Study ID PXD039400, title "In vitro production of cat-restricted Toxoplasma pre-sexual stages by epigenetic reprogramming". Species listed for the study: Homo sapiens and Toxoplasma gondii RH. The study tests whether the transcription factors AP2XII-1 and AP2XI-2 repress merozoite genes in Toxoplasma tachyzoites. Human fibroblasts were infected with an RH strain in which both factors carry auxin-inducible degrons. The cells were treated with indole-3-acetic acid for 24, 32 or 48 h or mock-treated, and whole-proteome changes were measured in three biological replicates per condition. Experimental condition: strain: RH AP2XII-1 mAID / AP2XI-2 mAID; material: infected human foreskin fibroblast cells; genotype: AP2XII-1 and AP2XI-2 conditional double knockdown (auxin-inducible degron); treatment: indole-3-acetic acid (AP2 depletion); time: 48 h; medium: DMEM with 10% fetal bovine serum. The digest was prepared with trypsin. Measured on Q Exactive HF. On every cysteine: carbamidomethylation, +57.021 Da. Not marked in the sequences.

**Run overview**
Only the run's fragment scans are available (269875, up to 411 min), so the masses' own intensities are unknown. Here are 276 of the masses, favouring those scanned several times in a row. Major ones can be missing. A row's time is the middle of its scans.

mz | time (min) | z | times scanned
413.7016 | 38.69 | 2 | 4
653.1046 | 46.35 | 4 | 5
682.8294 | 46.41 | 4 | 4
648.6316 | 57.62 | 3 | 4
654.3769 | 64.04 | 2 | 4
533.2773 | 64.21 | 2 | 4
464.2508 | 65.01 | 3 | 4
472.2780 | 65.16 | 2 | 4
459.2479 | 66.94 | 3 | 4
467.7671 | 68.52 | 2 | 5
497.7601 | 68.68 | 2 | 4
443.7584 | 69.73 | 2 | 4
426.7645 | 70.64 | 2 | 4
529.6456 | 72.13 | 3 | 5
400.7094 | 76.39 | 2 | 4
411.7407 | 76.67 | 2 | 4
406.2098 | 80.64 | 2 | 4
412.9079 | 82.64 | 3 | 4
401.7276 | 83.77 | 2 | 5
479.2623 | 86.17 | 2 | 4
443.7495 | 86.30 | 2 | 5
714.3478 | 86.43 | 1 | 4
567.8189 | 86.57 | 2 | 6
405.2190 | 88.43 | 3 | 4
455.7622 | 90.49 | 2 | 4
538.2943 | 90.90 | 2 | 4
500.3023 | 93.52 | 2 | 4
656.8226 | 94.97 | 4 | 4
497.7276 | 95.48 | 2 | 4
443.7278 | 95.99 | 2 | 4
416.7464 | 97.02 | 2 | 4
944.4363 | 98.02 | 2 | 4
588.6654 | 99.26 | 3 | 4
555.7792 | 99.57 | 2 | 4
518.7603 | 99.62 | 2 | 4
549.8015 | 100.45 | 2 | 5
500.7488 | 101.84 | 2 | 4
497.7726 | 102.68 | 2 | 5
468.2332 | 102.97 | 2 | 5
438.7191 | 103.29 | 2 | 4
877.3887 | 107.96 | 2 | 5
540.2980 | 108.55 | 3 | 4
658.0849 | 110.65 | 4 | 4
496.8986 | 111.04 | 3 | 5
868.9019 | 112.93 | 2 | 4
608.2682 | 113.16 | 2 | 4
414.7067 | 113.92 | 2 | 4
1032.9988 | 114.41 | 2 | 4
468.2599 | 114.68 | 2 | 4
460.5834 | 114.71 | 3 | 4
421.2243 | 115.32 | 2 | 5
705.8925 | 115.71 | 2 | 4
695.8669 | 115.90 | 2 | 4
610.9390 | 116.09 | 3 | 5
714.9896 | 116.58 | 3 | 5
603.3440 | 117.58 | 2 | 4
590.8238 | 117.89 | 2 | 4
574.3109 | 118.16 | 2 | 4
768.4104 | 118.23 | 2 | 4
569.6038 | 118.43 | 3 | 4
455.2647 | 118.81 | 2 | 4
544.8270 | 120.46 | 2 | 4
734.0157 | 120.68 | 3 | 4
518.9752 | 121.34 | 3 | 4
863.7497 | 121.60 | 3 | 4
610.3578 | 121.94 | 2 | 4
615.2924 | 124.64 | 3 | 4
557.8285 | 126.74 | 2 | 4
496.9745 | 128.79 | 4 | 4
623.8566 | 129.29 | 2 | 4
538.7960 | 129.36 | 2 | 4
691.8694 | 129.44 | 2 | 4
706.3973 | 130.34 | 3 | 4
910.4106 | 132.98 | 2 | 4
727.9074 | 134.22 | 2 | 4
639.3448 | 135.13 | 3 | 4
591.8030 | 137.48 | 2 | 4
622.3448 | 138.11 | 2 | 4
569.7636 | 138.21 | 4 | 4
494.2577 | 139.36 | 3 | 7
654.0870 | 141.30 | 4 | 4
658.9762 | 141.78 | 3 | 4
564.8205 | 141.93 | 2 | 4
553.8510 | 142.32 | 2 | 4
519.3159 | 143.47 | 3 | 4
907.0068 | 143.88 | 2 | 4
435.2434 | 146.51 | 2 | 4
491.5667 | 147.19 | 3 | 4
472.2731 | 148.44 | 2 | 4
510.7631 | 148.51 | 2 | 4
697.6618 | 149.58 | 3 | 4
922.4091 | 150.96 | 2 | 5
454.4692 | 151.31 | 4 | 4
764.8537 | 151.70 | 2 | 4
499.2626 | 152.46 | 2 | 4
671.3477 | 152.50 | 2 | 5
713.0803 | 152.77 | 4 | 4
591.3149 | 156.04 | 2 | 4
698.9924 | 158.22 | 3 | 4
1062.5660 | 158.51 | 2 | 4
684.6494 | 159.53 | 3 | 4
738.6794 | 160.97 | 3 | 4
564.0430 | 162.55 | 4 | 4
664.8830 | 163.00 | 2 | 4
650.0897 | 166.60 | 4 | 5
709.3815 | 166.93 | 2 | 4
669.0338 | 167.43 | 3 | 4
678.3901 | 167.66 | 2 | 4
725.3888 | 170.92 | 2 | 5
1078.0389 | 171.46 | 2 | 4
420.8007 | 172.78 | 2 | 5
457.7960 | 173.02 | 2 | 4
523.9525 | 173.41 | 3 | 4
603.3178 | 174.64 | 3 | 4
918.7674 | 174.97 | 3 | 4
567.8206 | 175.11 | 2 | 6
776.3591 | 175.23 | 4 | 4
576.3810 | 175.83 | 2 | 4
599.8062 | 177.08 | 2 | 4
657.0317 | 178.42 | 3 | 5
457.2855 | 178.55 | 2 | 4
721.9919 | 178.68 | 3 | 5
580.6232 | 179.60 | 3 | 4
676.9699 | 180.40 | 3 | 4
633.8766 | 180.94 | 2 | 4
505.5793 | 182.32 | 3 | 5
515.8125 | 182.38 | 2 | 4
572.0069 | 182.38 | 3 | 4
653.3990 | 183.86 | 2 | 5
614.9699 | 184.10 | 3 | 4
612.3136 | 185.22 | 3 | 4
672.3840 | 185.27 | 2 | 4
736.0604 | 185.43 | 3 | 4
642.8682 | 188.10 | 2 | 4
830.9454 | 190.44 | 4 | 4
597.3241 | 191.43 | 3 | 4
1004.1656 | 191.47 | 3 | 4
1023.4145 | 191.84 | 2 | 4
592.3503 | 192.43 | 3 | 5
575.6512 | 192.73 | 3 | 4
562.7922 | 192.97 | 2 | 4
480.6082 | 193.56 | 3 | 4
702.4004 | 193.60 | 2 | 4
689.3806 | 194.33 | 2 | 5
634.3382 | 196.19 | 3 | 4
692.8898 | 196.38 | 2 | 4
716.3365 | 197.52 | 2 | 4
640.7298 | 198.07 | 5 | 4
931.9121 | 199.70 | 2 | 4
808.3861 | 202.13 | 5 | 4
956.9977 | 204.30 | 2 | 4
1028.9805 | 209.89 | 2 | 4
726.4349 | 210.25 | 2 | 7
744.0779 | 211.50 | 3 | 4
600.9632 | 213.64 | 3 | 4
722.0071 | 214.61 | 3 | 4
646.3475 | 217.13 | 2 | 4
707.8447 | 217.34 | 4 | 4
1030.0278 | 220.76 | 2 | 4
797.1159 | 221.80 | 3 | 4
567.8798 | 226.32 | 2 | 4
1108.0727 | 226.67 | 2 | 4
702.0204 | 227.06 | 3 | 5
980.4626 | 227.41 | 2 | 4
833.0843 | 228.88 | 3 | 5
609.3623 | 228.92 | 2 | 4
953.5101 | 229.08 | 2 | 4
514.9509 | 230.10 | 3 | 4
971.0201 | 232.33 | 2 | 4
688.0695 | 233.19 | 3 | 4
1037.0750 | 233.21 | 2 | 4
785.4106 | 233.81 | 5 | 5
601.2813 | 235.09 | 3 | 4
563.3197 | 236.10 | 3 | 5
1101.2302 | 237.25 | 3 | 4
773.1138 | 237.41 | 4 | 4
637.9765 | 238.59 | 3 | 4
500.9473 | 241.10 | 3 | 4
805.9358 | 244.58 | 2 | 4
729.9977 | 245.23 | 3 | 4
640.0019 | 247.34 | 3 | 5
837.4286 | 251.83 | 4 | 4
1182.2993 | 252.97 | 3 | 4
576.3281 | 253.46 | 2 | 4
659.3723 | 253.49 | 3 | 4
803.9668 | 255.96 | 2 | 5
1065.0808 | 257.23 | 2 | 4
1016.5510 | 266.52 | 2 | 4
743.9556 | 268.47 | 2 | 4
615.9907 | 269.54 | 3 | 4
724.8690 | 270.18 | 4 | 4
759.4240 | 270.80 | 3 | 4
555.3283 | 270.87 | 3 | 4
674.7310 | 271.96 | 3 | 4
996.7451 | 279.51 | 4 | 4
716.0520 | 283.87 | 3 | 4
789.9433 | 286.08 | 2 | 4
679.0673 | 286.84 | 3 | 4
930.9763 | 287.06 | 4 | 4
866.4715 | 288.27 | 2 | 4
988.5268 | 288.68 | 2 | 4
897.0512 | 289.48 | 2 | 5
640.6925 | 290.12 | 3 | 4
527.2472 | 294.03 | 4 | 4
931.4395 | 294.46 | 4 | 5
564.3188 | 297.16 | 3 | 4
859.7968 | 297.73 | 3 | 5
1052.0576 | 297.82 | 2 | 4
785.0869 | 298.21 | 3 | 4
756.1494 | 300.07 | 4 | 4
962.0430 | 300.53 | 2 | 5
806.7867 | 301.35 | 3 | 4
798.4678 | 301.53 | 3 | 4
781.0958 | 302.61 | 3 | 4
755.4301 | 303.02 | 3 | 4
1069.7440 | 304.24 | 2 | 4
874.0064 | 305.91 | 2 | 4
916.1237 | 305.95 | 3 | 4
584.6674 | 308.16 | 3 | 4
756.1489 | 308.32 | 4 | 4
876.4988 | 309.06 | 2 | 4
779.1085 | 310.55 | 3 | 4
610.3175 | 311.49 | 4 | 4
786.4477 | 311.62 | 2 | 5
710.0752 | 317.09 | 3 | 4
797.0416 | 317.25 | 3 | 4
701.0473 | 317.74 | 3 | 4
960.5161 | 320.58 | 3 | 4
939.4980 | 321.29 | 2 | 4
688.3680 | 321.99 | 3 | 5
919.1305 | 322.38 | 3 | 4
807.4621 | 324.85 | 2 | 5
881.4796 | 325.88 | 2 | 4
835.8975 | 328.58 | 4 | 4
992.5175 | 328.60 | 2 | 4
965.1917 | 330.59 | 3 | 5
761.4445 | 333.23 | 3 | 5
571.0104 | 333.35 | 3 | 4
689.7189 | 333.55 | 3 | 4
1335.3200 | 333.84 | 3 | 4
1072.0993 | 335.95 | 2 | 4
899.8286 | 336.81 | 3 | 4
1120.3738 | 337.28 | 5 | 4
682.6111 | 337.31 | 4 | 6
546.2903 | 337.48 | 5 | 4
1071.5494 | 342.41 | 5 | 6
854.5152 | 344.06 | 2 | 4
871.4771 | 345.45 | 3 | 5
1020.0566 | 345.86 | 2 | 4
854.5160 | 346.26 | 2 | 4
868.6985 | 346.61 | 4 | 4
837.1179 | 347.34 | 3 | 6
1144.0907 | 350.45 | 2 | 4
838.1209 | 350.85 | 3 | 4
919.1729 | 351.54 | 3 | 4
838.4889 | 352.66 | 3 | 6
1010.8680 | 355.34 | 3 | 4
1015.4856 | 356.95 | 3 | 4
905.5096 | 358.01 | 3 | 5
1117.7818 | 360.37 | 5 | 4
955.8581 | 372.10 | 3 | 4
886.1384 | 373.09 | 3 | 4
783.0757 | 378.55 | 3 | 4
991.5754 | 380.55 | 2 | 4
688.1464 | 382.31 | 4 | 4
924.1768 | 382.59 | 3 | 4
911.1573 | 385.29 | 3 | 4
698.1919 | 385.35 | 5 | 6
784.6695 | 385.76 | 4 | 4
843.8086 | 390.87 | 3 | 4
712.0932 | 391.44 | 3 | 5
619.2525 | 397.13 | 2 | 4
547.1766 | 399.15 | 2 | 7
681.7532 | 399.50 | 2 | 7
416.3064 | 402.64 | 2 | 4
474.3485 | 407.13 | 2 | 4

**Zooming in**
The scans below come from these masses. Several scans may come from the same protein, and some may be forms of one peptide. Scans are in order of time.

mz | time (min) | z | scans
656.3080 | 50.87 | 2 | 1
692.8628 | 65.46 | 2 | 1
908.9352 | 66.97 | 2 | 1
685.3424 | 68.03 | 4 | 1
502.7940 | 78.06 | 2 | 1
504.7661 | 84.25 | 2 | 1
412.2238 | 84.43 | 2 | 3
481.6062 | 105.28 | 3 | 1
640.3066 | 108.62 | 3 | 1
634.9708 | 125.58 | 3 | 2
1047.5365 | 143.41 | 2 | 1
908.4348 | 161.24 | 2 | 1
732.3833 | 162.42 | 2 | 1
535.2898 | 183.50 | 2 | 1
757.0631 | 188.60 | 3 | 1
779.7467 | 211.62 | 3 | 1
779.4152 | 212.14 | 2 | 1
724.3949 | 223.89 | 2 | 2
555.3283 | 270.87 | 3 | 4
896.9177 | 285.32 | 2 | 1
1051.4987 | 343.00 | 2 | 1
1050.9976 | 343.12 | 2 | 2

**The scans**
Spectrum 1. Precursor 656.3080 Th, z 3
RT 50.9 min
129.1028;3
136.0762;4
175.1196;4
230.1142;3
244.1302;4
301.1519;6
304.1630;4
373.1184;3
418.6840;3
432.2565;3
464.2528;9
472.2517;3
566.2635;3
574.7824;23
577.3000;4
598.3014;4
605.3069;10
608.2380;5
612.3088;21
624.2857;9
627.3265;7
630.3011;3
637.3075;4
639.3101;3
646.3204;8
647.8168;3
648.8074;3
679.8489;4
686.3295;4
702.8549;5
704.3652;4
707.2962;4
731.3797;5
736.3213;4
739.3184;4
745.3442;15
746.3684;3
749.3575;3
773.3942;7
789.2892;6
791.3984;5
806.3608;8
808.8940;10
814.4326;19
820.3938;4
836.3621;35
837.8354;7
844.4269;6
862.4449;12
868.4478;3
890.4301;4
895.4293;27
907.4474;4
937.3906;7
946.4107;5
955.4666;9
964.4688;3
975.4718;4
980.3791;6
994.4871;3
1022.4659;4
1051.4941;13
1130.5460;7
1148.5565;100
Labelled peaks: 175.1196 is y1, 304.1630 is y2, 432.2565 is y3, 907.4474 is y8, 994.4871 is y9, 1051.4941 is y10, 1148.5565 is y11, 574.7824 is y11^2, 679.8489 is y13^2, 608.2380 is b6, 890.4301 is y8-NH3, 1130.5460 is y11-H2O, 566.2635 is y11-NH3^2, 136.0762 is imm Y
Best candidate: YASDGNPLPGSSSSVDKER with an M+1 precursor
Estimated probability: 50%
Runners-up: YASDGN[Deamidated]PLPGSSSSVDKER (40%)
Deamidation and a 13C precursor both add about 1 Da.
Protein: Uncharacterized protein (BN1205_011250, V4Z2Z1, Toxoplasma gondii)

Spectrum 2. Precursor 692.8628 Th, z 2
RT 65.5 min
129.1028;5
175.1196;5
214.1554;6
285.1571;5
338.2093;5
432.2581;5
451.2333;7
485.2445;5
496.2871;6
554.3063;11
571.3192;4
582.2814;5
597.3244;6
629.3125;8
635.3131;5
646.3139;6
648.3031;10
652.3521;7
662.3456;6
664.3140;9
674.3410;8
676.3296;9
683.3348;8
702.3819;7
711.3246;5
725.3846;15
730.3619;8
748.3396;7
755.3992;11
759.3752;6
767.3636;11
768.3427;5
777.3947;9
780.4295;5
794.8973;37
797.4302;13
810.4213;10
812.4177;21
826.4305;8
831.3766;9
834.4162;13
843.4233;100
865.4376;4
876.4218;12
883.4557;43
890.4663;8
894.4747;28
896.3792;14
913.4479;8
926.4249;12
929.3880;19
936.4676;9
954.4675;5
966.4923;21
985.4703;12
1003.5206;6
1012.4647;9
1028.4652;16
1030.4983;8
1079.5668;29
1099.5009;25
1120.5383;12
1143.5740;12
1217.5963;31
Labelled peaks: 597.3244 is y5, 725.3846 is y7, 812.4177 is y8, 883.4557 is y9, 1030.4983 is y10, 1143.5740 is y11, 129.1028 is y1-H2O, 865.4376 is y9-H2O, 966.4923 is y10-CH4SO, 338.2093 is b3-NH3, 485.2445 is b4-NH3, 1120.5383 is b11-NH3, 214.1554 is a2
Best candidate: QILM[Oxidation]ASGATTFTK
Estimated probability: 99%
Protein: Pre-mRNA processing splicing factor PRP8 (BN1205_023800, B6KJP5, Toxoplasma gondii)

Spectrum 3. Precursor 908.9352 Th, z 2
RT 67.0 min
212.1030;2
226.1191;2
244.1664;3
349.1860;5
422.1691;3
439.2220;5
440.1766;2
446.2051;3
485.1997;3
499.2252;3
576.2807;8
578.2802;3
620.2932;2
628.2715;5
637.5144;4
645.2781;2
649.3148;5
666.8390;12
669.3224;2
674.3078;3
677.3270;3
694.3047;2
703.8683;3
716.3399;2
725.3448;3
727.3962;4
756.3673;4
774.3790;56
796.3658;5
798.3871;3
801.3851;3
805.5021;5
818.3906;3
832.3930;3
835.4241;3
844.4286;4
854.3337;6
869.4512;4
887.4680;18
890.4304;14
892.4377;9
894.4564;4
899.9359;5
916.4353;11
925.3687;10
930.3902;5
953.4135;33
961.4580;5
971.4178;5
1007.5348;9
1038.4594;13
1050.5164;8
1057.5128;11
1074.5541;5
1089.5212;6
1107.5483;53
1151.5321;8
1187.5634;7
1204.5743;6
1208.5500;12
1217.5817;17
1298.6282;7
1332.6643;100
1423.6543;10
Labelled peaks: 439.2220 is y3, 576.2807 is y4, 677.3270 is y5, 774.3790 is y6, 887.4680 is y7, 1050.5164 is y8, 1107.5483 is y9, 1332.6643 is y11, 666.8390 is y11^2, 485.1997 is b5, 930.3902 is b9, 756.3673 is y6-H2O, 869.4512 is y7-H2O, 1089.5212 is y9-H2O, 1217.5817 is y10-H2O, 899.9359 is precursor-H2O^2, 212.1030 is internal PN, 226.1191 is internal PQ, 446.2051 is internal PQGY, 628.2715 is internal PTHYE
Best candidate: DTGPNPQGYLPTHYEK
Estimated probability: 99%
Protein: Pre-mRNA processing splicing factor PRP8 (BN1205_023800, B6KJP5, Toxoplasma gondii)

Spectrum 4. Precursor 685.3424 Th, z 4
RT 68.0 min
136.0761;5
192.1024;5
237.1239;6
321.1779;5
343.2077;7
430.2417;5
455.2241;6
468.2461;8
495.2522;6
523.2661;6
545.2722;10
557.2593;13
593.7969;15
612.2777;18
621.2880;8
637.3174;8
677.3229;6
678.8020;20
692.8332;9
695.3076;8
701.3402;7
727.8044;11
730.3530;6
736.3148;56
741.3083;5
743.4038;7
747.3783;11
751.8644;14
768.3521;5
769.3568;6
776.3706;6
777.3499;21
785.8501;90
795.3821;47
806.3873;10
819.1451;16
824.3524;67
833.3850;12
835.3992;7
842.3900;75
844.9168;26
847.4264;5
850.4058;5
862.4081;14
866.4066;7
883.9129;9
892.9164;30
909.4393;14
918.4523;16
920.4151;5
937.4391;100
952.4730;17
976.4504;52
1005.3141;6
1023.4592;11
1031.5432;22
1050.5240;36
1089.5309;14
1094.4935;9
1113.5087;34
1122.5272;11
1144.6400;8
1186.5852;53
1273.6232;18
Labelled peaks: 321.1779 is y3, 468.2461 is y4, 952.4730 is y8, 1089.5309 is y9, 545.2722 is y9^2, 1186.5852 is y10, 593.7969 is y10^2, 1273.6232 is y11, 637.3174 is y11^2, 701.3402 is y12^2, 751.8644 is y13^2, 795.3821 is y14^2, 844.9168 is y15^2, 523.2661 is b5, 695.3076 is b7, 824.3524 is b8, 937.4391 is b9, 1050.5240 is b10, 692.8332 is y12-NH3^2, 920.4151 is b9-NH3, 909.4393 is a9
Best candidate: TVNAHGDEIIVSTQSPHEQQVFSSK
Estimated probability: 99%
Protein: Pre-mRNA processing splicing factor PRP8 (BN1205_023800, B6KJP5, Toxoplasma gondii)

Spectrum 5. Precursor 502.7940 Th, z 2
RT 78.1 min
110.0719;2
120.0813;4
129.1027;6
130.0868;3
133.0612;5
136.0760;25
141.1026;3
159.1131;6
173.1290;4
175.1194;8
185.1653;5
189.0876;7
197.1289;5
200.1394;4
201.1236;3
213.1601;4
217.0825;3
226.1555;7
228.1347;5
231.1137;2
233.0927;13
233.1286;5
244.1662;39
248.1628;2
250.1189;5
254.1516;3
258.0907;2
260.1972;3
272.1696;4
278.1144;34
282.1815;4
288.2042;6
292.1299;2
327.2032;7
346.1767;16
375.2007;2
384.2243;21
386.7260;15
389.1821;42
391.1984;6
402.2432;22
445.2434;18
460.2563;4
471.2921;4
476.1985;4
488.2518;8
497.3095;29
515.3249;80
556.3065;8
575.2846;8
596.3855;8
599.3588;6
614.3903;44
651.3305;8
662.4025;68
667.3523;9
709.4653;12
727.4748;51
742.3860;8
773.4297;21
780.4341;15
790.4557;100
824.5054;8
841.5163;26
Labelled peaks: 244.1662 is y2, 515.3249 is y5, 614.3903 is y6, 727.4748 is y7, 841.5163 is y8, 278.1144 is b2, 391.1984 is b3, 129.1027 is y1-H2O, 130.0868 is y1-NH3, 226.1555 is y2-H2O, 327.2032 is y3-H2O, 384.2243 is y4-H2O, 497.3095 is y5-H2O, 709.4653 is y7-H2O, 250.1189 is a2, 185.1653 is internal LV-CO, 200.1394 is internal NL-CO, 213.1601 is internal LV, 228.1347 is internal NL, 136.0760 is imm Y
Best candidate: YNLVLGTPK
Estimated probability: 99%
Protein: Pre-mRNA processing splicing factor PRP8 (BN1205_023800, B6KJP5, Toxoplasma gondii)

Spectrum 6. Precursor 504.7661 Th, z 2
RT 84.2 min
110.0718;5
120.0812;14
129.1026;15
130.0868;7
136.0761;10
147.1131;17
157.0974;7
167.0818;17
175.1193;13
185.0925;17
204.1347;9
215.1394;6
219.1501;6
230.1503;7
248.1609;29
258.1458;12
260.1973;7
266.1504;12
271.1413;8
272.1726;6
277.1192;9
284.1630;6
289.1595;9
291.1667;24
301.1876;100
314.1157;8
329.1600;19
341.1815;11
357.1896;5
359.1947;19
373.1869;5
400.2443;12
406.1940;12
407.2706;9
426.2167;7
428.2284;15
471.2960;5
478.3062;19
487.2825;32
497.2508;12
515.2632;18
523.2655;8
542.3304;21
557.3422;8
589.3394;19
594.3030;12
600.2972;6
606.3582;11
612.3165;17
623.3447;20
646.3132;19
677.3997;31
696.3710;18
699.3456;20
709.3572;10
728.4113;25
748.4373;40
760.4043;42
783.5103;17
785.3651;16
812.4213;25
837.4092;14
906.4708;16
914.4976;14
Labelled peaks: 147.1131 is y1, 260.1973 is y2, 407.2706 is y3, 478.3062 is y4, 606.3582 is y5, 677.3997 is y6, 748.4373 is y7, 129.1026 is y1-H2O, 130.0868 is y1-NH3, 589.3394 is y5-NH3, 314.1157 is b3-H2O, 120.0812 is imm F
Best candidate: EMAAQAFLK
Estimated probability: 99%
Protein: Pre-mRNA processing splicing factor PRP8 (BN1205_023800, B6KJP5, Toxoplasma gondii)

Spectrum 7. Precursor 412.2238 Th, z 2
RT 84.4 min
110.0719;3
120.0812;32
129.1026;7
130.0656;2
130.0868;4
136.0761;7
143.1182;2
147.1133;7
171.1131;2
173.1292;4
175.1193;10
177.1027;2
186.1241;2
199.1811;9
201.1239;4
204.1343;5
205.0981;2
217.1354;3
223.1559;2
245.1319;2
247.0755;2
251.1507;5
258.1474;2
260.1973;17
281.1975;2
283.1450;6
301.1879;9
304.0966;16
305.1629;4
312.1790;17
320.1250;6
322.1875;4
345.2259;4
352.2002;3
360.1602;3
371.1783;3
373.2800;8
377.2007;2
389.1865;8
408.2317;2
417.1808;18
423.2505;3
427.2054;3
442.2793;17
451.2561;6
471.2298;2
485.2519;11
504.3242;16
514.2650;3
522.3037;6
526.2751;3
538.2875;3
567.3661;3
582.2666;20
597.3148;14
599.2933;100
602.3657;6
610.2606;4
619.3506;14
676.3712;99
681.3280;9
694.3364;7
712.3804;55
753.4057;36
Labelled peaks: 147.1133 is y1, 260.1973 is y2, 373.2800 is y3, 504.3242 is y4, 619.3506 is y5, 676.3712 is y6, 205.0981 is b2, 320.1250 is b3, 129.1026 is y1-H2O, 130.0868 is y1-NH3, 177.1027 is a2, 304.0966 is internal GDM, 360.1602 is internal DMI, 417.1808 is internal GDMI, 120.0812 is imm F
Best candidate: FGDMILK
Estimated probability: 99%
Protein: Pre-mRNA processing splicing factor PRP8 (BN1205_023800, B6KJP5, Toxoplasma gondii)

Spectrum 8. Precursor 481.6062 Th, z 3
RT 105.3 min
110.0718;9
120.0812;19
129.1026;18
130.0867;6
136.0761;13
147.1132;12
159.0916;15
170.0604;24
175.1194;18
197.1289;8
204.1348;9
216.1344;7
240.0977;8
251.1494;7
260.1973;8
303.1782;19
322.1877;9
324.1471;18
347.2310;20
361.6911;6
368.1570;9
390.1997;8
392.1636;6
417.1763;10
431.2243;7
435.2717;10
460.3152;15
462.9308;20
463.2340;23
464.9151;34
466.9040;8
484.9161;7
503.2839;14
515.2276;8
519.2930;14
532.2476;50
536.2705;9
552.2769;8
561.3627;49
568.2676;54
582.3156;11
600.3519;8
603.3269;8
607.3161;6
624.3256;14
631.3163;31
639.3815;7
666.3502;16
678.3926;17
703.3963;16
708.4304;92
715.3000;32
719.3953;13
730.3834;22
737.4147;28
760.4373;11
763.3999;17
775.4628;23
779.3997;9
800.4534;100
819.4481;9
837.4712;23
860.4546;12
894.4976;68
Labelled peaks: 147.1132 is y1, 204.1348 is y2, 390.1997 is y4, 503.2839 is y5, 703.3963 is y7, 800.4534 is y8, 129.1026 is y1-H2O, 130.0867 is y1-NH3, 159.0916 is imm W
Best candidate: WQISKPSLLADGK
Estimated probability: 99%
Protein: Pre-mRNA processing splicing factor PRP8 (BN1205_023800, B6KJP5, Toxoplasma gondii)
Likely also present: LHALM[Oxidation]PPGFDISK (3+), giving 251.1494 is b2, 322.1877 is b3, 347.2310 is y3, 435.2717 is b4, 666.3502 is y6, 763.3999 is y7, 860.4546 is y8

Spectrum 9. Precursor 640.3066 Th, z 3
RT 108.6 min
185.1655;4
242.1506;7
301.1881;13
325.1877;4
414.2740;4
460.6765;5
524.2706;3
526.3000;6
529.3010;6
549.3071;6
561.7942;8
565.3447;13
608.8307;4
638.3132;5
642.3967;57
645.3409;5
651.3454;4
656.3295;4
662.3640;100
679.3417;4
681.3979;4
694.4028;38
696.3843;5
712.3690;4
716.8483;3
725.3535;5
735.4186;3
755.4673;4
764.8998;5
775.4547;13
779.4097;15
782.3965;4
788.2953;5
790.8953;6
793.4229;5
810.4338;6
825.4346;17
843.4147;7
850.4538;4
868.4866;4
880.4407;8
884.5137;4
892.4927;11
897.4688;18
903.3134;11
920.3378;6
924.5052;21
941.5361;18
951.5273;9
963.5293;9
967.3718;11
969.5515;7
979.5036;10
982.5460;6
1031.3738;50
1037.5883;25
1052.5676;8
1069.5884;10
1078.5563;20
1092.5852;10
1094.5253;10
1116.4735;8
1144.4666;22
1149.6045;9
Labelled peaks: 662.3640 is y5, 775.4547 is y6, 788.2953 is b7, 903.3134 is b8, 1031.3738 is b9, 1144.4666 is b10, 645.3409 is y5-NH3, 1116.4735 is a10, 325.1877 is internal IPN
Best candidate: SGM[Oxidation]THEEDQLIPNLYR
Estimated probability: 90%
Protein: Pre-mRNA processing splicing factor PRP8 (BN1205_023800, B6KJP5, Toxoplasma gondii)
Likely also present: LQIVEMPLAHK (2+), giving 242.1506 is b2, 565.3447 is y5, 825.4346 is y7, 924.5052 is y8, 1037.5883 is y9

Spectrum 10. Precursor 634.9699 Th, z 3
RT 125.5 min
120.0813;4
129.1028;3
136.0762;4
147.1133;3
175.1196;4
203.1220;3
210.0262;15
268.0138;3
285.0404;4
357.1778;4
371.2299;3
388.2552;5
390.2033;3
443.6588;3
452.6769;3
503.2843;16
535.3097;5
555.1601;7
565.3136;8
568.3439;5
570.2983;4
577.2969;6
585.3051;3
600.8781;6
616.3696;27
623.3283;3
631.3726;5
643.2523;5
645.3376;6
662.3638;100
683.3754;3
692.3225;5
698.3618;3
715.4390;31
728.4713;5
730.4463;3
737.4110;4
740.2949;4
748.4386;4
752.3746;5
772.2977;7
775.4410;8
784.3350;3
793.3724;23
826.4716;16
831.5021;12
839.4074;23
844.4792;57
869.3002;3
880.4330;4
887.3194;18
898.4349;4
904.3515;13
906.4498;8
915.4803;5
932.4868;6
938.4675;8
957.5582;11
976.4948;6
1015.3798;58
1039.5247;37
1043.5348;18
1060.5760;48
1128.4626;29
Relative to scan 9, this peptide measures about 16.01 Da lighter. Shared peaks include that scan's y5 and y6. Shifted by that mass: that scan's b7 to 772.2977, b8 to 887.3194, b9 to 1015.3798, b10 to 1128.4626.
Labelled peaks: 175.1196 is y1, 565.3136 is y4, 662.3638 is y5, 775.4410 is y6, 643.2523 is b6, 772.2977 is b7, 887.3194 is b8, 1015.3798 is b9, 1128.4626 is b10, 645.3376 is y5-NH3, 869.3002 is b8-H2O, 357.1778 is internal DQL, 136.0762 is imm Y
Best candidate: SGMTHEEDQLIPNLYR
Estimated probability: 90%
Protein: Pre-mRNA processing splicing factor PRP8 (BN1205_023800, B6KJP5, Toxoplasma gondii)

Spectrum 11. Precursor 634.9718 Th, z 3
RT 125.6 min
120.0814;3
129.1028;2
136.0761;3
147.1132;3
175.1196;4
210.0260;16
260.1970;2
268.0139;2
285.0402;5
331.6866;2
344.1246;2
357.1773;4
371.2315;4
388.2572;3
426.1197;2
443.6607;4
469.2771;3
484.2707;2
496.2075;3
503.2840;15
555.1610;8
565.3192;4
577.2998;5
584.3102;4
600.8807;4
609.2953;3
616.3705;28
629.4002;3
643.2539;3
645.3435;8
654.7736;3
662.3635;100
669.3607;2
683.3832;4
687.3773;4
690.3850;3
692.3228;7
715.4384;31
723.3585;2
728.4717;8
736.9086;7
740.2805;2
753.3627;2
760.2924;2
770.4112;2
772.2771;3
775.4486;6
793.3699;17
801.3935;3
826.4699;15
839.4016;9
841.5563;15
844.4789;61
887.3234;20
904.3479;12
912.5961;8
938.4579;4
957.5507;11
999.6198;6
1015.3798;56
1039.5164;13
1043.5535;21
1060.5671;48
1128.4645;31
The same precursor as scan 10 and at about the same time. Shared peaks include scan 10's b6, b8, b9, b10, y1, y5 and y6.
Labelled peaks: 175.1196 is y1, 662.3635 is y5, 331.6866 is y5^2, 775.4486 is y6, 643.2539 is b6, 887.3234 is b8, 1015.3798 is b9, 1128.4645 is b10, 645.3435 is y5-NH3, 357.1773 is internal DQL, 136.0761 is imm Y
Best candidate: SGMTHEEDQLIPNLYR
Estimated probability: 90%
Protein: Pre-mRNA processing splicing factor PRP8 (BN1205_023800, B6KJP5, Toxoplasma gondii)

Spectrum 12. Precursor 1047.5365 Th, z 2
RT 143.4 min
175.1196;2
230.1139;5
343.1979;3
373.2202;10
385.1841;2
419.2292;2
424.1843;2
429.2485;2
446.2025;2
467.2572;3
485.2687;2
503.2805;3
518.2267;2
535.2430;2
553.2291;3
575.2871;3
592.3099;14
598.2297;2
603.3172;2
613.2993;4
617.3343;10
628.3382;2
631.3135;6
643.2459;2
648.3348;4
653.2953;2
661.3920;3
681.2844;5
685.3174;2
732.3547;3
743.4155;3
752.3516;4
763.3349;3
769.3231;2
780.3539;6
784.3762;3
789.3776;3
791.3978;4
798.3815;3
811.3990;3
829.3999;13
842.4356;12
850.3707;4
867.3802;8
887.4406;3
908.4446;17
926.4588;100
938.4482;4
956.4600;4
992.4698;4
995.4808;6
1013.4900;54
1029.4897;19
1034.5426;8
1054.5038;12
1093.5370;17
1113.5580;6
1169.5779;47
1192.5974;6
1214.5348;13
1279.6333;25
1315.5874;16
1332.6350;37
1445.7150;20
Labelled peaks: 503.2805 is y4, 617.3343 is y5, 732.3547 is y6, 829.3999 is y7, 926.4588 is y8, 1013.4900 is y9, 1169.5779 is y11, 1332.6350 is y12, 1445.7150 is y13, 230.1139 is b2, 343.1979 is b3, 485.2687 is b5, 648.3348 is b6, 811.3990 is y7-H2O, 908.4446 is y8-H2O, 995.4808 is y9-H2O, 467.2572 is b5-H2O, 631.3135 is b6-NH3, 743.4155 is b7-H2O, 419.2292 is internal IAAY, 424.1843 is internal PPDN, 553.2291 is internal PPDNE, 681.2844 is internal PPDNEQ
Best candidate: TQIAAYLYGVSPPDNEQVK with an M+1 precursor
Estimated probability: 99%
Protein: Pre-mRNA processing splicing factor PRP8 (BN1205_023800, B6KJP5, Toxoplasma gondii)

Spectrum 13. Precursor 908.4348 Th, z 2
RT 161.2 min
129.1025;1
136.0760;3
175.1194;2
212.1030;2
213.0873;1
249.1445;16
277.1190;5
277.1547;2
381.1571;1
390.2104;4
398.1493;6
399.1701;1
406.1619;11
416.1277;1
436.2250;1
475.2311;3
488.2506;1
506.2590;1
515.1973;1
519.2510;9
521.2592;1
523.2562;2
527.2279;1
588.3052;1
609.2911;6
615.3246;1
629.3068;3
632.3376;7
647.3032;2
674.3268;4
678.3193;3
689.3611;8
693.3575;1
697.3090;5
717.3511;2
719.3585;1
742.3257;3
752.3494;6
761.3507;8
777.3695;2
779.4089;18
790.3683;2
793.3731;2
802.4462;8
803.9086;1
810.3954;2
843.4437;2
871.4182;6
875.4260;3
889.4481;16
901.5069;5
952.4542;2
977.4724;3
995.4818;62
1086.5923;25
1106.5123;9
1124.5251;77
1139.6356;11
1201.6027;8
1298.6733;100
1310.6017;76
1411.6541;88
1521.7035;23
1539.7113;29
Labelled peaks: 175.1194 is y1, 390.2104 is y3, 519.2510 is y4, 632.3376 is y5, 779.4089 is y6, 995.4818 is y8, 1124.5251 is y9, 1310.6017 is y10, 1411.6541 is y11, 1539.7113 is y12, 277.1547 is b2, 506.2590 is b4, 977.4724 is y8-H2O, 1106.5123 is y9-H2O, 1521.7035 is y12-H2O, 761.3507 is y12-H2O^2, 488.2506 is b4-H2O, 674.3268 is b5-H2O, 277.1190 is internal EF, 136.0760 is imm Y
Best candidate: YIQTWESEFIESQR
Estimated probability: 99%
Protein: Pre-mRNA processing splicing factor PRP8 (BN1205_023800, B6KJP5, Toxoplasma gondii)

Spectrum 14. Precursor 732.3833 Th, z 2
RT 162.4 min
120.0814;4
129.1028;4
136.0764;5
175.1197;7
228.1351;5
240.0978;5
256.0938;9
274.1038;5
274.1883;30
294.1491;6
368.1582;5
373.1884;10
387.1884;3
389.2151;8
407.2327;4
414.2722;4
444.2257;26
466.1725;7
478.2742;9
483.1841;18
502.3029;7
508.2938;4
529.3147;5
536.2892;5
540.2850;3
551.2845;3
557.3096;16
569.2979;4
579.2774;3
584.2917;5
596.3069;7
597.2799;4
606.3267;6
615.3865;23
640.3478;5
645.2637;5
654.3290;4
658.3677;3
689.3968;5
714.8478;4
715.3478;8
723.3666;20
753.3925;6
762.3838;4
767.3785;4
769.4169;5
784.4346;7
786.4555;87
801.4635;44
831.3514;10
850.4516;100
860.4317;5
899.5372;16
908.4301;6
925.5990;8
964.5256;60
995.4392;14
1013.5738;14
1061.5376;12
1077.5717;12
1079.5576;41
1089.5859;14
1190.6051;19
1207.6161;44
Labelled peaks: 294.1491 is y2, 407.2327 is y3, 478.2742 is y4, 606.3267 is y5, 753.3925 is y6, 850.4516 is y7, 1077.5717 is y9, 274.1038 is b3, 387.1884 is b4, 129.1028 is y1-H2O, 414.2722 is y4-CH4SO, 689.3968 is y6-CH4SO, 786.4555 is y7-CH4SO, 899.5372 is y8-CH4SO, 1013.5738 is y9-CH4SO, 256.0938 is b3-H2O, 596.3069 is b6-H2O, 373.1884 is internal PFQ, 444.2257 is internal PFQA, 557.3096 is internal PFQAI, 120.0814 is imm F
Best candidate: GSELNLPFQAIM[Oxidation]K
Estimated probability: 99%
Protein: Pre-mRNA processing splicing factor PRP8 (BN1205_023800, B6KJP5, Toxoplasma gondii)
Likely also present: QQQDYWLIDVR (2+), giving 175.1197 is y1, 274.1883 is y2, 389.2151 is y3, 502.3029 is y4, 615.3865 is y5, 801.4635 is y6, 964.5256 is y7, 1079.5576 is y8, 1207.6161 is y9

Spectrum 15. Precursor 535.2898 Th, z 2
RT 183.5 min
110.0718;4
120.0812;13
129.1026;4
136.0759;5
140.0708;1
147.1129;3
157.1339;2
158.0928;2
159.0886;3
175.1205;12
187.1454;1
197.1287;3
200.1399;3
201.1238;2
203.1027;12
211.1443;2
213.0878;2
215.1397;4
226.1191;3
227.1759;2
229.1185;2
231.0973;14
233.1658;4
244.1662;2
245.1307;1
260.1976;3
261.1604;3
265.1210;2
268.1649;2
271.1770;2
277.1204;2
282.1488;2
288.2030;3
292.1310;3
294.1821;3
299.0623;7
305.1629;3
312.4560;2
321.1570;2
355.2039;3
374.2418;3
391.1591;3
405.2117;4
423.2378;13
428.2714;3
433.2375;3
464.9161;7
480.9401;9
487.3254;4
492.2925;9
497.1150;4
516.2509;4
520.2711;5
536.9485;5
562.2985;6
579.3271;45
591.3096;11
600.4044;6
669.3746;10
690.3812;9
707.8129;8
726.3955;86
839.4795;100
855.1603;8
Labelled peaks: 175.1205 is y1, 288.2030 is y2, 492.2925 is y4, 579.3271 is y5, 726.3955 is y6, 839.4795 is y7, 231.0973 is b2, 158.0928 is y1-NH3, 271.1770 is y2-NH3, 562.2985 is y5-NH3, 213.0878 is b2-H2O, 203.1027 is a2, 233.1658 is internal LF-CO, 261.1604 is internal LF, 292.1310 is internal FSG, 405.2117 is internal LFSG, 120.0812 is imm F
Best candidate: TELFSGFLR
Estimated probability: 99%
Protein: Uncharacterized protein (BN1205_011250, V4Z2Z1, Toxoplasma gondii)

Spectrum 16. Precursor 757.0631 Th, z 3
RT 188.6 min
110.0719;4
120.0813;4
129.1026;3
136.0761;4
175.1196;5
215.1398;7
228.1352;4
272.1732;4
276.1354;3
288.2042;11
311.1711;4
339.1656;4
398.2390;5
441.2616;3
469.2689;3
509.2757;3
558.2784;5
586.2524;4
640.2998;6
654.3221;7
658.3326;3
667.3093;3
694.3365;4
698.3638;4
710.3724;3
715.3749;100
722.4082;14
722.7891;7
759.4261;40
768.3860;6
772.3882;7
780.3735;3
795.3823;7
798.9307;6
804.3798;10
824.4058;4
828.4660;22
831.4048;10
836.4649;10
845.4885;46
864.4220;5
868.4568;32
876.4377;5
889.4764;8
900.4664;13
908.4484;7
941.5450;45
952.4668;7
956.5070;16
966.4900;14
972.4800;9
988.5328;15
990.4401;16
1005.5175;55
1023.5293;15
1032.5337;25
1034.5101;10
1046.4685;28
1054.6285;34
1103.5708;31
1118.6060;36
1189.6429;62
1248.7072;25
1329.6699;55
Labelled peaks: 175.1196 is y1, 288.2042 is y2, 715.3749 is y6, 828.4660 is y7, 941.5450 is y8, 1054.6285 is y9, 1248.7072 is y11, 900.4664 is y16^2, 1005.5175 is y19-NH3^2, 339.1656 is b4-H2O, 509.2757 is b6-H2O, 215.1398 is a2, 228.1352 is internal LGG, 110.0719 is imm H
Best candidate: ELGGLGM[Oxidation]LSM[Oxidation]GHILIPQSDLR
Estimated probability: 90%
Protein: Pre-mRNA processing splicing factor PRP8 (BN1205_023800, B6KJP5, Toxoplasma gondii)
Likely also present: SIHSFMTHPEFAIEEELPR (3+), giving 272.1732 is y2, 772.3882 is y6, 804.3798 is b7, 956.5070 is y8, 1103.5708 is y9, 1329.6699 is y11

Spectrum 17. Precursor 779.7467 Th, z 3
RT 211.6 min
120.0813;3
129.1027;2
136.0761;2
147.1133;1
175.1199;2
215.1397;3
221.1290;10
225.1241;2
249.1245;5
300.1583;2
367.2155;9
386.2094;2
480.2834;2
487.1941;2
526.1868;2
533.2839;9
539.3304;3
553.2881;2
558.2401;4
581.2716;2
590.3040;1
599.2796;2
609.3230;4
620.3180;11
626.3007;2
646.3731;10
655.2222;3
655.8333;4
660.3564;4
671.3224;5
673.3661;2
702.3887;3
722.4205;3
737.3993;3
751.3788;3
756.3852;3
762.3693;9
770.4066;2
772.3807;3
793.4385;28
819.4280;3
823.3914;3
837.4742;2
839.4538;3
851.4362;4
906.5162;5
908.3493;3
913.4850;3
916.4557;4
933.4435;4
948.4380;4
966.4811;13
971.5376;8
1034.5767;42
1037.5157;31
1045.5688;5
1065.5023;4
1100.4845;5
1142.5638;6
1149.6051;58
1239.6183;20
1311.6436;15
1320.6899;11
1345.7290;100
Labelled peaks: 175.1199 is y1, 386.2094 is y3, 533.2839 is y4, 646.3731 is y5, 793.4385 is y6, 906.5162 is y7, 1034.5767 is y9, 1149.6051 is y10, 1345.7290 is y12, 673.3661 is y12^2, 249.1245 is b2, 971.5376 is y18-H2O^2, 221.1290 is a2, 215.1397 is internal LT, 120.0813 is imm F
Best candidate: TFEGNLTTKPVN[Deamidated]GAIFIFNPR
Estimated probability: 85%
Protein: Pre-mRNA processing splicing factor PRP8 (BN1205_023800, B6KJP5, Toxoplasma gondii)

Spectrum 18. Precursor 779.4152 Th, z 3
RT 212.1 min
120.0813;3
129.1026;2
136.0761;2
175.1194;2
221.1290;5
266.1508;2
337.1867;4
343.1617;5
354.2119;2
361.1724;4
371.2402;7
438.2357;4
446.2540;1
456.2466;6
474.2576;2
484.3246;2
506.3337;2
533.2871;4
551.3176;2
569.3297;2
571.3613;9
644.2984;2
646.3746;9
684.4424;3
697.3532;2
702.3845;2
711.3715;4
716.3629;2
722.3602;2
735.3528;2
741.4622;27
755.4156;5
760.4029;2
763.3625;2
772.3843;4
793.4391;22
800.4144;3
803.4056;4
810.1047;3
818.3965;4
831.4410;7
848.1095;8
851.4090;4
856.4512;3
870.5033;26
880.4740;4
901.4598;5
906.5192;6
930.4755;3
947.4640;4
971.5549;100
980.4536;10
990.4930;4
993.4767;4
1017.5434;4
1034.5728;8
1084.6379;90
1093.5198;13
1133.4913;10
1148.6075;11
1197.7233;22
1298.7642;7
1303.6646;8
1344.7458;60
Against scan 17, the neutral mass is about 0.99 Da lighter. The peaks in common include that scan's y1, y4, y5, y6, y7 and y9. Shifted by that mass: scan 17's y10 to 1148.6075, y12 to 1344.7458.
Labelled peaks: 175.1194 is y1, 533.2871 is y4, 646.3746 is y5, 793.4391 is y6, 906.5192 is y7, 1034.5728 is y9, 1148.6075 is y10, 1344.7458 is y12, 763.3625 is b7, 1017.5434 is y9-NH3, 644.2984 is b6-H2O, 221.1290 is a2, 120.0813 is imm F
Best candidate: TFEGNLTTKPVNGAIFIFNPR
Estimated probability: 90%
Protein: Pre-mRNA processing splicing factor PRP8 (BN1205_023800, B6KJP5, Toxoplasma gondii)
Likely also present: STATLLTEGLSLPVR (2+), giving 361.1724 is b4, 371.2402 is y3, 474.2576 is b5, 484.3246 is y4, 571.3613 is y5, 684.4424 is y6, 741.4622 is y7, 870.5033 is y8, 971.5549 is y9, 1084.6379 is y10, 1197.7233 is y11, 1298.7642 is y12

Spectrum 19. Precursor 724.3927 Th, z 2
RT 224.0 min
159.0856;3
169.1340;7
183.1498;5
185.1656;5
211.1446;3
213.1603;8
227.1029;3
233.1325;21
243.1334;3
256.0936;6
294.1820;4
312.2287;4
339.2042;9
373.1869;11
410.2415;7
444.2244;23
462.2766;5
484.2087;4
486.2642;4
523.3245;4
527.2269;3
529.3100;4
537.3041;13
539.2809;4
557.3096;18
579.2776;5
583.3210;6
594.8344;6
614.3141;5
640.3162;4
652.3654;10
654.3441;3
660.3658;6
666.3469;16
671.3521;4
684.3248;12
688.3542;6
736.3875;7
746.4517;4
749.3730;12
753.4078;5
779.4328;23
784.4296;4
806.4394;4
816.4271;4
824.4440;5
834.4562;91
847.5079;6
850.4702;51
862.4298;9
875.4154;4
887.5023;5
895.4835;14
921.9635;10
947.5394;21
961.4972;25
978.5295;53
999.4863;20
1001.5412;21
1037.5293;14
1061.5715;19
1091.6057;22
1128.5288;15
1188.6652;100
Labelled peaks: 462.2766 is y4, 834.4562 is y7, 947.5394 is y8, 1061.5715 is y9, 652.3654 is y11^2, 614.3141 is b6, 256.0936 is b3-H2O, 484.2087 is b5-NH3
Best candidate: GSELNLPFQAIMK
Estimated probability: 60%
Protein: Pre-mRNA processing splicing factor PRP8 (BN1205_023800, B6KJP5, Toxoplasma gondii), if the peptide is right

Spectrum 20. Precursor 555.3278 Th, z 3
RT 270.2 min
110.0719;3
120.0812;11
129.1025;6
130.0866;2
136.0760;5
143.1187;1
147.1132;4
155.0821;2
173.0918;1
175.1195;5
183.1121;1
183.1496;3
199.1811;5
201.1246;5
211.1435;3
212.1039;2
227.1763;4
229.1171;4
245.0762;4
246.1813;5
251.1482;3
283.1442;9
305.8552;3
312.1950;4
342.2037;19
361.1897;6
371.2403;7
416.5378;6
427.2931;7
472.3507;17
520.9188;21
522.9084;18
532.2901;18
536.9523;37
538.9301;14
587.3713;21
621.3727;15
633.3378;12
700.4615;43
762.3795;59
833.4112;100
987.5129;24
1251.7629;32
Labelled peaks: 147.1132 is y1, 246.1813 is y2, 472.3507 is y4, 587.3713 is y5, 700.4615 is y6, 129.1025 is y1-H2O, 130.0866 is y1-NH3, 532.2901 is b5-H2O, 633.3378 is b6-H2O, 762.3795 is b7-H2O, 833.4112 is b8-H2O, 173.0918 is a2, 199.1811 is internal LL-CO, 201.1246 is internal LD-CO, 227.1763 is internal LL, 229.1171 is internal LD, 251.1482 is internal IH, 342.2037 is internal LLD, 110.0719 is imm H
Best candidate: EAVIHTEALLDLLVK
Estimated probability: 90%
Protein: Pre-mRNA processing splicing factor PRP8 (BN1205_023800, B6KJP5, Toxoplasma gondii)

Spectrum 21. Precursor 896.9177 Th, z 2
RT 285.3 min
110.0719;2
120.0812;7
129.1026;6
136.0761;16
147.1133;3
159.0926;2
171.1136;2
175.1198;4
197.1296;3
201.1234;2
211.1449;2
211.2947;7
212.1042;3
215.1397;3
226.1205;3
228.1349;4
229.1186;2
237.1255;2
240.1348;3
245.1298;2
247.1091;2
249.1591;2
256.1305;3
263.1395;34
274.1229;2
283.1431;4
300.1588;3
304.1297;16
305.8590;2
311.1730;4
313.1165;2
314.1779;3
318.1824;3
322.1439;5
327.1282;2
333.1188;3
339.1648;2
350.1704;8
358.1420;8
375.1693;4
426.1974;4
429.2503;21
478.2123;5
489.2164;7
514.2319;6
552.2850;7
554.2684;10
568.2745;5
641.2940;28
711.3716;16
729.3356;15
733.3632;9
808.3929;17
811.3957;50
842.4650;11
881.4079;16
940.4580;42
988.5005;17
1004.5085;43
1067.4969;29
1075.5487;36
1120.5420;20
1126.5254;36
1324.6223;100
Labelled peaks: 147.1133 is y1, 641.2940 is y4, 811.3957 is y6, 940.4580 is y7, 1126.5254 is y8, 1324.6223 is y10, 322.1439 is b3, 129.1026 is y1-H2O, 304.1297 is b3-H2O, 171.1136 is internal GL, 245.1298 is internal FP, 300.1588 is internal EGL, 318.1824 is internal GLF, 514.2319 is internal PTWE, 120.0812 is imm F, 136.0761 is imm Y, 159.0926 is imm W
Best candidate: GTYFPTWEGLFW[Dioxidation]EK
Estimated probability: 85%
Protein: Pre-mRNA processing splicing factor PRP8 (BN1205_023800, B6KJP5, Toxoplasma gondii)

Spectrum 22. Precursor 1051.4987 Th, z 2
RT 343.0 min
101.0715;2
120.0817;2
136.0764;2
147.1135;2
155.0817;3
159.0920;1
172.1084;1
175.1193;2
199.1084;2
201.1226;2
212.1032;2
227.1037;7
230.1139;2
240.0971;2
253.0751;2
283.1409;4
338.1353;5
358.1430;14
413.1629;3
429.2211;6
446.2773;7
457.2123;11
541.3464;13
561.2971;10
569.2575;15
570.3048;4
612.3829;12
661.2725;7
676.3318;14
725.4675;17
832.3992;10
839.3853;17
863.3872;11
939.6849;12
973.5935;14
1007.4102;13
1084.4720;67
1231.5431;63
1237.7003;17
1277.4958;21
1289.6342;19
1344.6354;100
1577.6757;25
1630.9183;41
Labelled peaks: 147.1135 is y1, 446.2773 is y3, 561.2971 is y4, 676.3318 is y5, 839.3853 is y6, 1084.4720 is y8, 1231.5431 is y9, 1344.6354 is y10, 155.0817 is b2-H2O, 283.1409 is b3-H2O, 199.1084 is internal PE-CO, 212.1032 is internal TQ-H2O, 227.1037 is internal PE, 230.1139 is internal TQ, 358.1430 is internal PEM, 457.2123 is internal PEMV, 101.0715 is imm Q, 120.0817 is imm F, 136.0764 is imm Y, 159.0920 is imm W
Best candidate: ATQPEMVLFNMYDDWLK with an M+1 precursor
Estimated probability: 99%
Protein: Pre-mRNA processing splicing factor PRP8 (BN1205_023800, B6KJP5, Toxoplasma gondii)

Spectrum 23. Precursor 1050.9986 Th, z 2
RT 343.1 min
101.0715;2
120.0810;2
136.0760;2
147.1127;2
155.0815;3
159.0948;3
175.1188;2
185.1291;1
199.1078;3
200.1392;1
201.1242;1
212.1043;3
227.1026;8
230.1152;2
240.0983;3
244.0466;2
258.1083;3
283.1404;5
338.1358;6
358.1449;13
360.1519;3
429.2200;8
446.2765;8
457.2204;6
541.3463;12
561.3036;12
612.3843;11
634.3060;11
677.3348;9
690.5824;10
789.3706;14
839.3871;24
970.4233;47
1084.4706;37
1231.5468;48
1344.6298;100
Labelled peaks: 147.1127 is y1, 446.2765 is y3, 561.3036 is y4, 839.3871 is y6, 1084.4706 is y8, 1231.5468 is y9, 1344.6298 is y10, 155.0815 is b2-H2O, 283.1404 is b3-H2O, 199.1078 is internal PE-CO, 212.1043 is internal TQ-H2O, 227.1026 is internal PE, 230.1152 is internal TQ, 358.1449 is internal PEM, 101.0715 is imm Q, 120.0810 is imm F, 136.0760 is imm Y
Best candidate: ATQPEMVLFNMYDDWLK
Estimated probability: 99%
Protein: Pre-mRNA processing splicing factor PRP8 (BN1205_023800, B6KJP5, Toxoplasma gondii)

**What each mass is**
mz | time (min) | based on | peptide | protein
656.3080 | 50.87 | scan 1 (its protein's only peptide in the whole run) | YASDGNPLPGSSSSVDKER with an M+1 precursor (uncertain) | Uncharacterized protein (V4Z2Z1) (rests on one peptide)
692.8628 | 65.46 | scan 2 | QILM[Oxidation]ASGATTFTK | Pre-mRNA processing splicing factor PRP8 (B6KJP5)
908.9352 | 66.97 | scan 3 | DTGPNPQGYLPTHYEK | Pre-mRNA processing splicing factor PRP8 (B6KJP5)
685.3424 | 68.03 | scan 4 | TVNAHGDEIIVSTQSPHEQQVFSSK | Pre-mRNA processing splicing factor PRP8 (B6KJP5)
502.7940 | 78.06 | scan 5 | YNLVLGTPK | Pre-mRNA processing splicing factor PRP8 (B6KJP5)
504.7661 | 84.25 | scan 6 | EMAAQAFLK | Pre-mRNA processing splicing factor PRP8 (B6KJP5)
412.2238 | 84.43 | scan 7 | FGDMILK | Pre-mRNA processing splicing factor PRP8 (B6KJP5)
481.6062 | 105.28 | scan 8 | WQISKPSLLADGK | Pre-mRNA processing splicing factor PRP8 (B6KJP5)
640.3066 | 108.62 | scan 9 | SGM[Oxidation]THEEDQLIPNLYR | Pre-mRNA processing splicing factor PRP8 (B6KJP5)
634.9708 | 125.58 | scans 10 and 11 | SGMTHEEDQLIPNLYR | Pre-mRNA processing splicing factor PRP8 (B6KJP5)
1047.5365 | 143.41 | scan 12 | TQIAAYLYGVSPPDNEQVK with an M+1 precursor | Pre-mRNA processing splicing factor PRP8 (B6KJP5)
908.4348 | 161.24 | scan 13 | YIQTWESEFIESQR | Pre-mRNA processing splicing factor PRP8 (B6KJP5)
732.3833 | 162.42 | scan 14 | GSELNLPFQAIM[Oxidation]K | Pre-mRNA processing splicing factor PRP8 (B6KJP5)
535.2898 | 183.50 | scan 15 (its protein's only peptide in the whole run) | TELFSGFLR | Uncharacterized protein (V4Z2Z1) (rests on one peptide)
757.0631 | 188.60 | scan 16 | ELGGLGM[Oxidation]LSM[Oxidation]GHILIPQSDLR | Pre-mRNA processing splicing factor PRP8 (B6KJP5)
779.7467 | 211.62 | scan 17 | TFEGNLTTKPVN[Deamidated]GAIFIFNPR | Pre-mRNA processing splicing factor PRP8 (B6KJP5)
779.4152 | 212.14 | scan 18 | TFEGNLTTKPVNGAIFIFNPR | Pre-mRNA processing splicing factor PRP8 (B6KJP5)
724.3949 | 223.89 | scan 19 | GSELNLPFQAIMK (uncertain) | Pre-mRNA processing splicing factor PRP8 (B6KJP5), if the peptide is right
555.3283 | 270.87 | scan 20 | EAVIHTEALLDLLVK | Pre-mRNA processing splicing factor PRP8 (B6KJP5)
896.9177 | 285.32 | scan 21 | GTYFPTWEGLFW[Dioxidation]EK | Pre-mRNA processing splicing factor PRP8 (B6KJP5)
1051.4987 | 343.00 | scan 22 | ATQPEMVLFNMYDDWLK with an M+1 precursor | Pre-mRNA processing splicing factor PRP8 (B6KJP5)
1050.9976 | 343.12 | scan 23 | ATQPEMVLFNMYDDWLK | Pre-mRNA processing splicing factor PRP8 (B6KJP5)

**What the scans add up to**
- Scans 1 and 15: 2 peptides of Uncharacterized protein (BN1205_011250, V4Z2Z1, Toxoplasma gondii). These scans cover residues 967-975 and 1676-1694 of its 1862 residues.
- Scans 2, 3, 4, 5, 6, 7, 8, 9, 10, 11, 12, 13, 14, 16, 17, 18, 20, 21, 22 and 23: 16 peptides of Pre-mRNA processing splicing factor PRP8 (BN1205_023800, B6KJP5, Toxoplasma gondii). These scans cover residues 1425-1433, 1448-1460, 1478-1492, 1523-1543, 1557-1586, 1694-1707, 1839-1851, 1995-2015, 2088-2100, 2104-2127, 2248-2272, 2324-2342, 2445-2460 and 2496-2504 of its 2538 residues. Scan 19 may belong here too.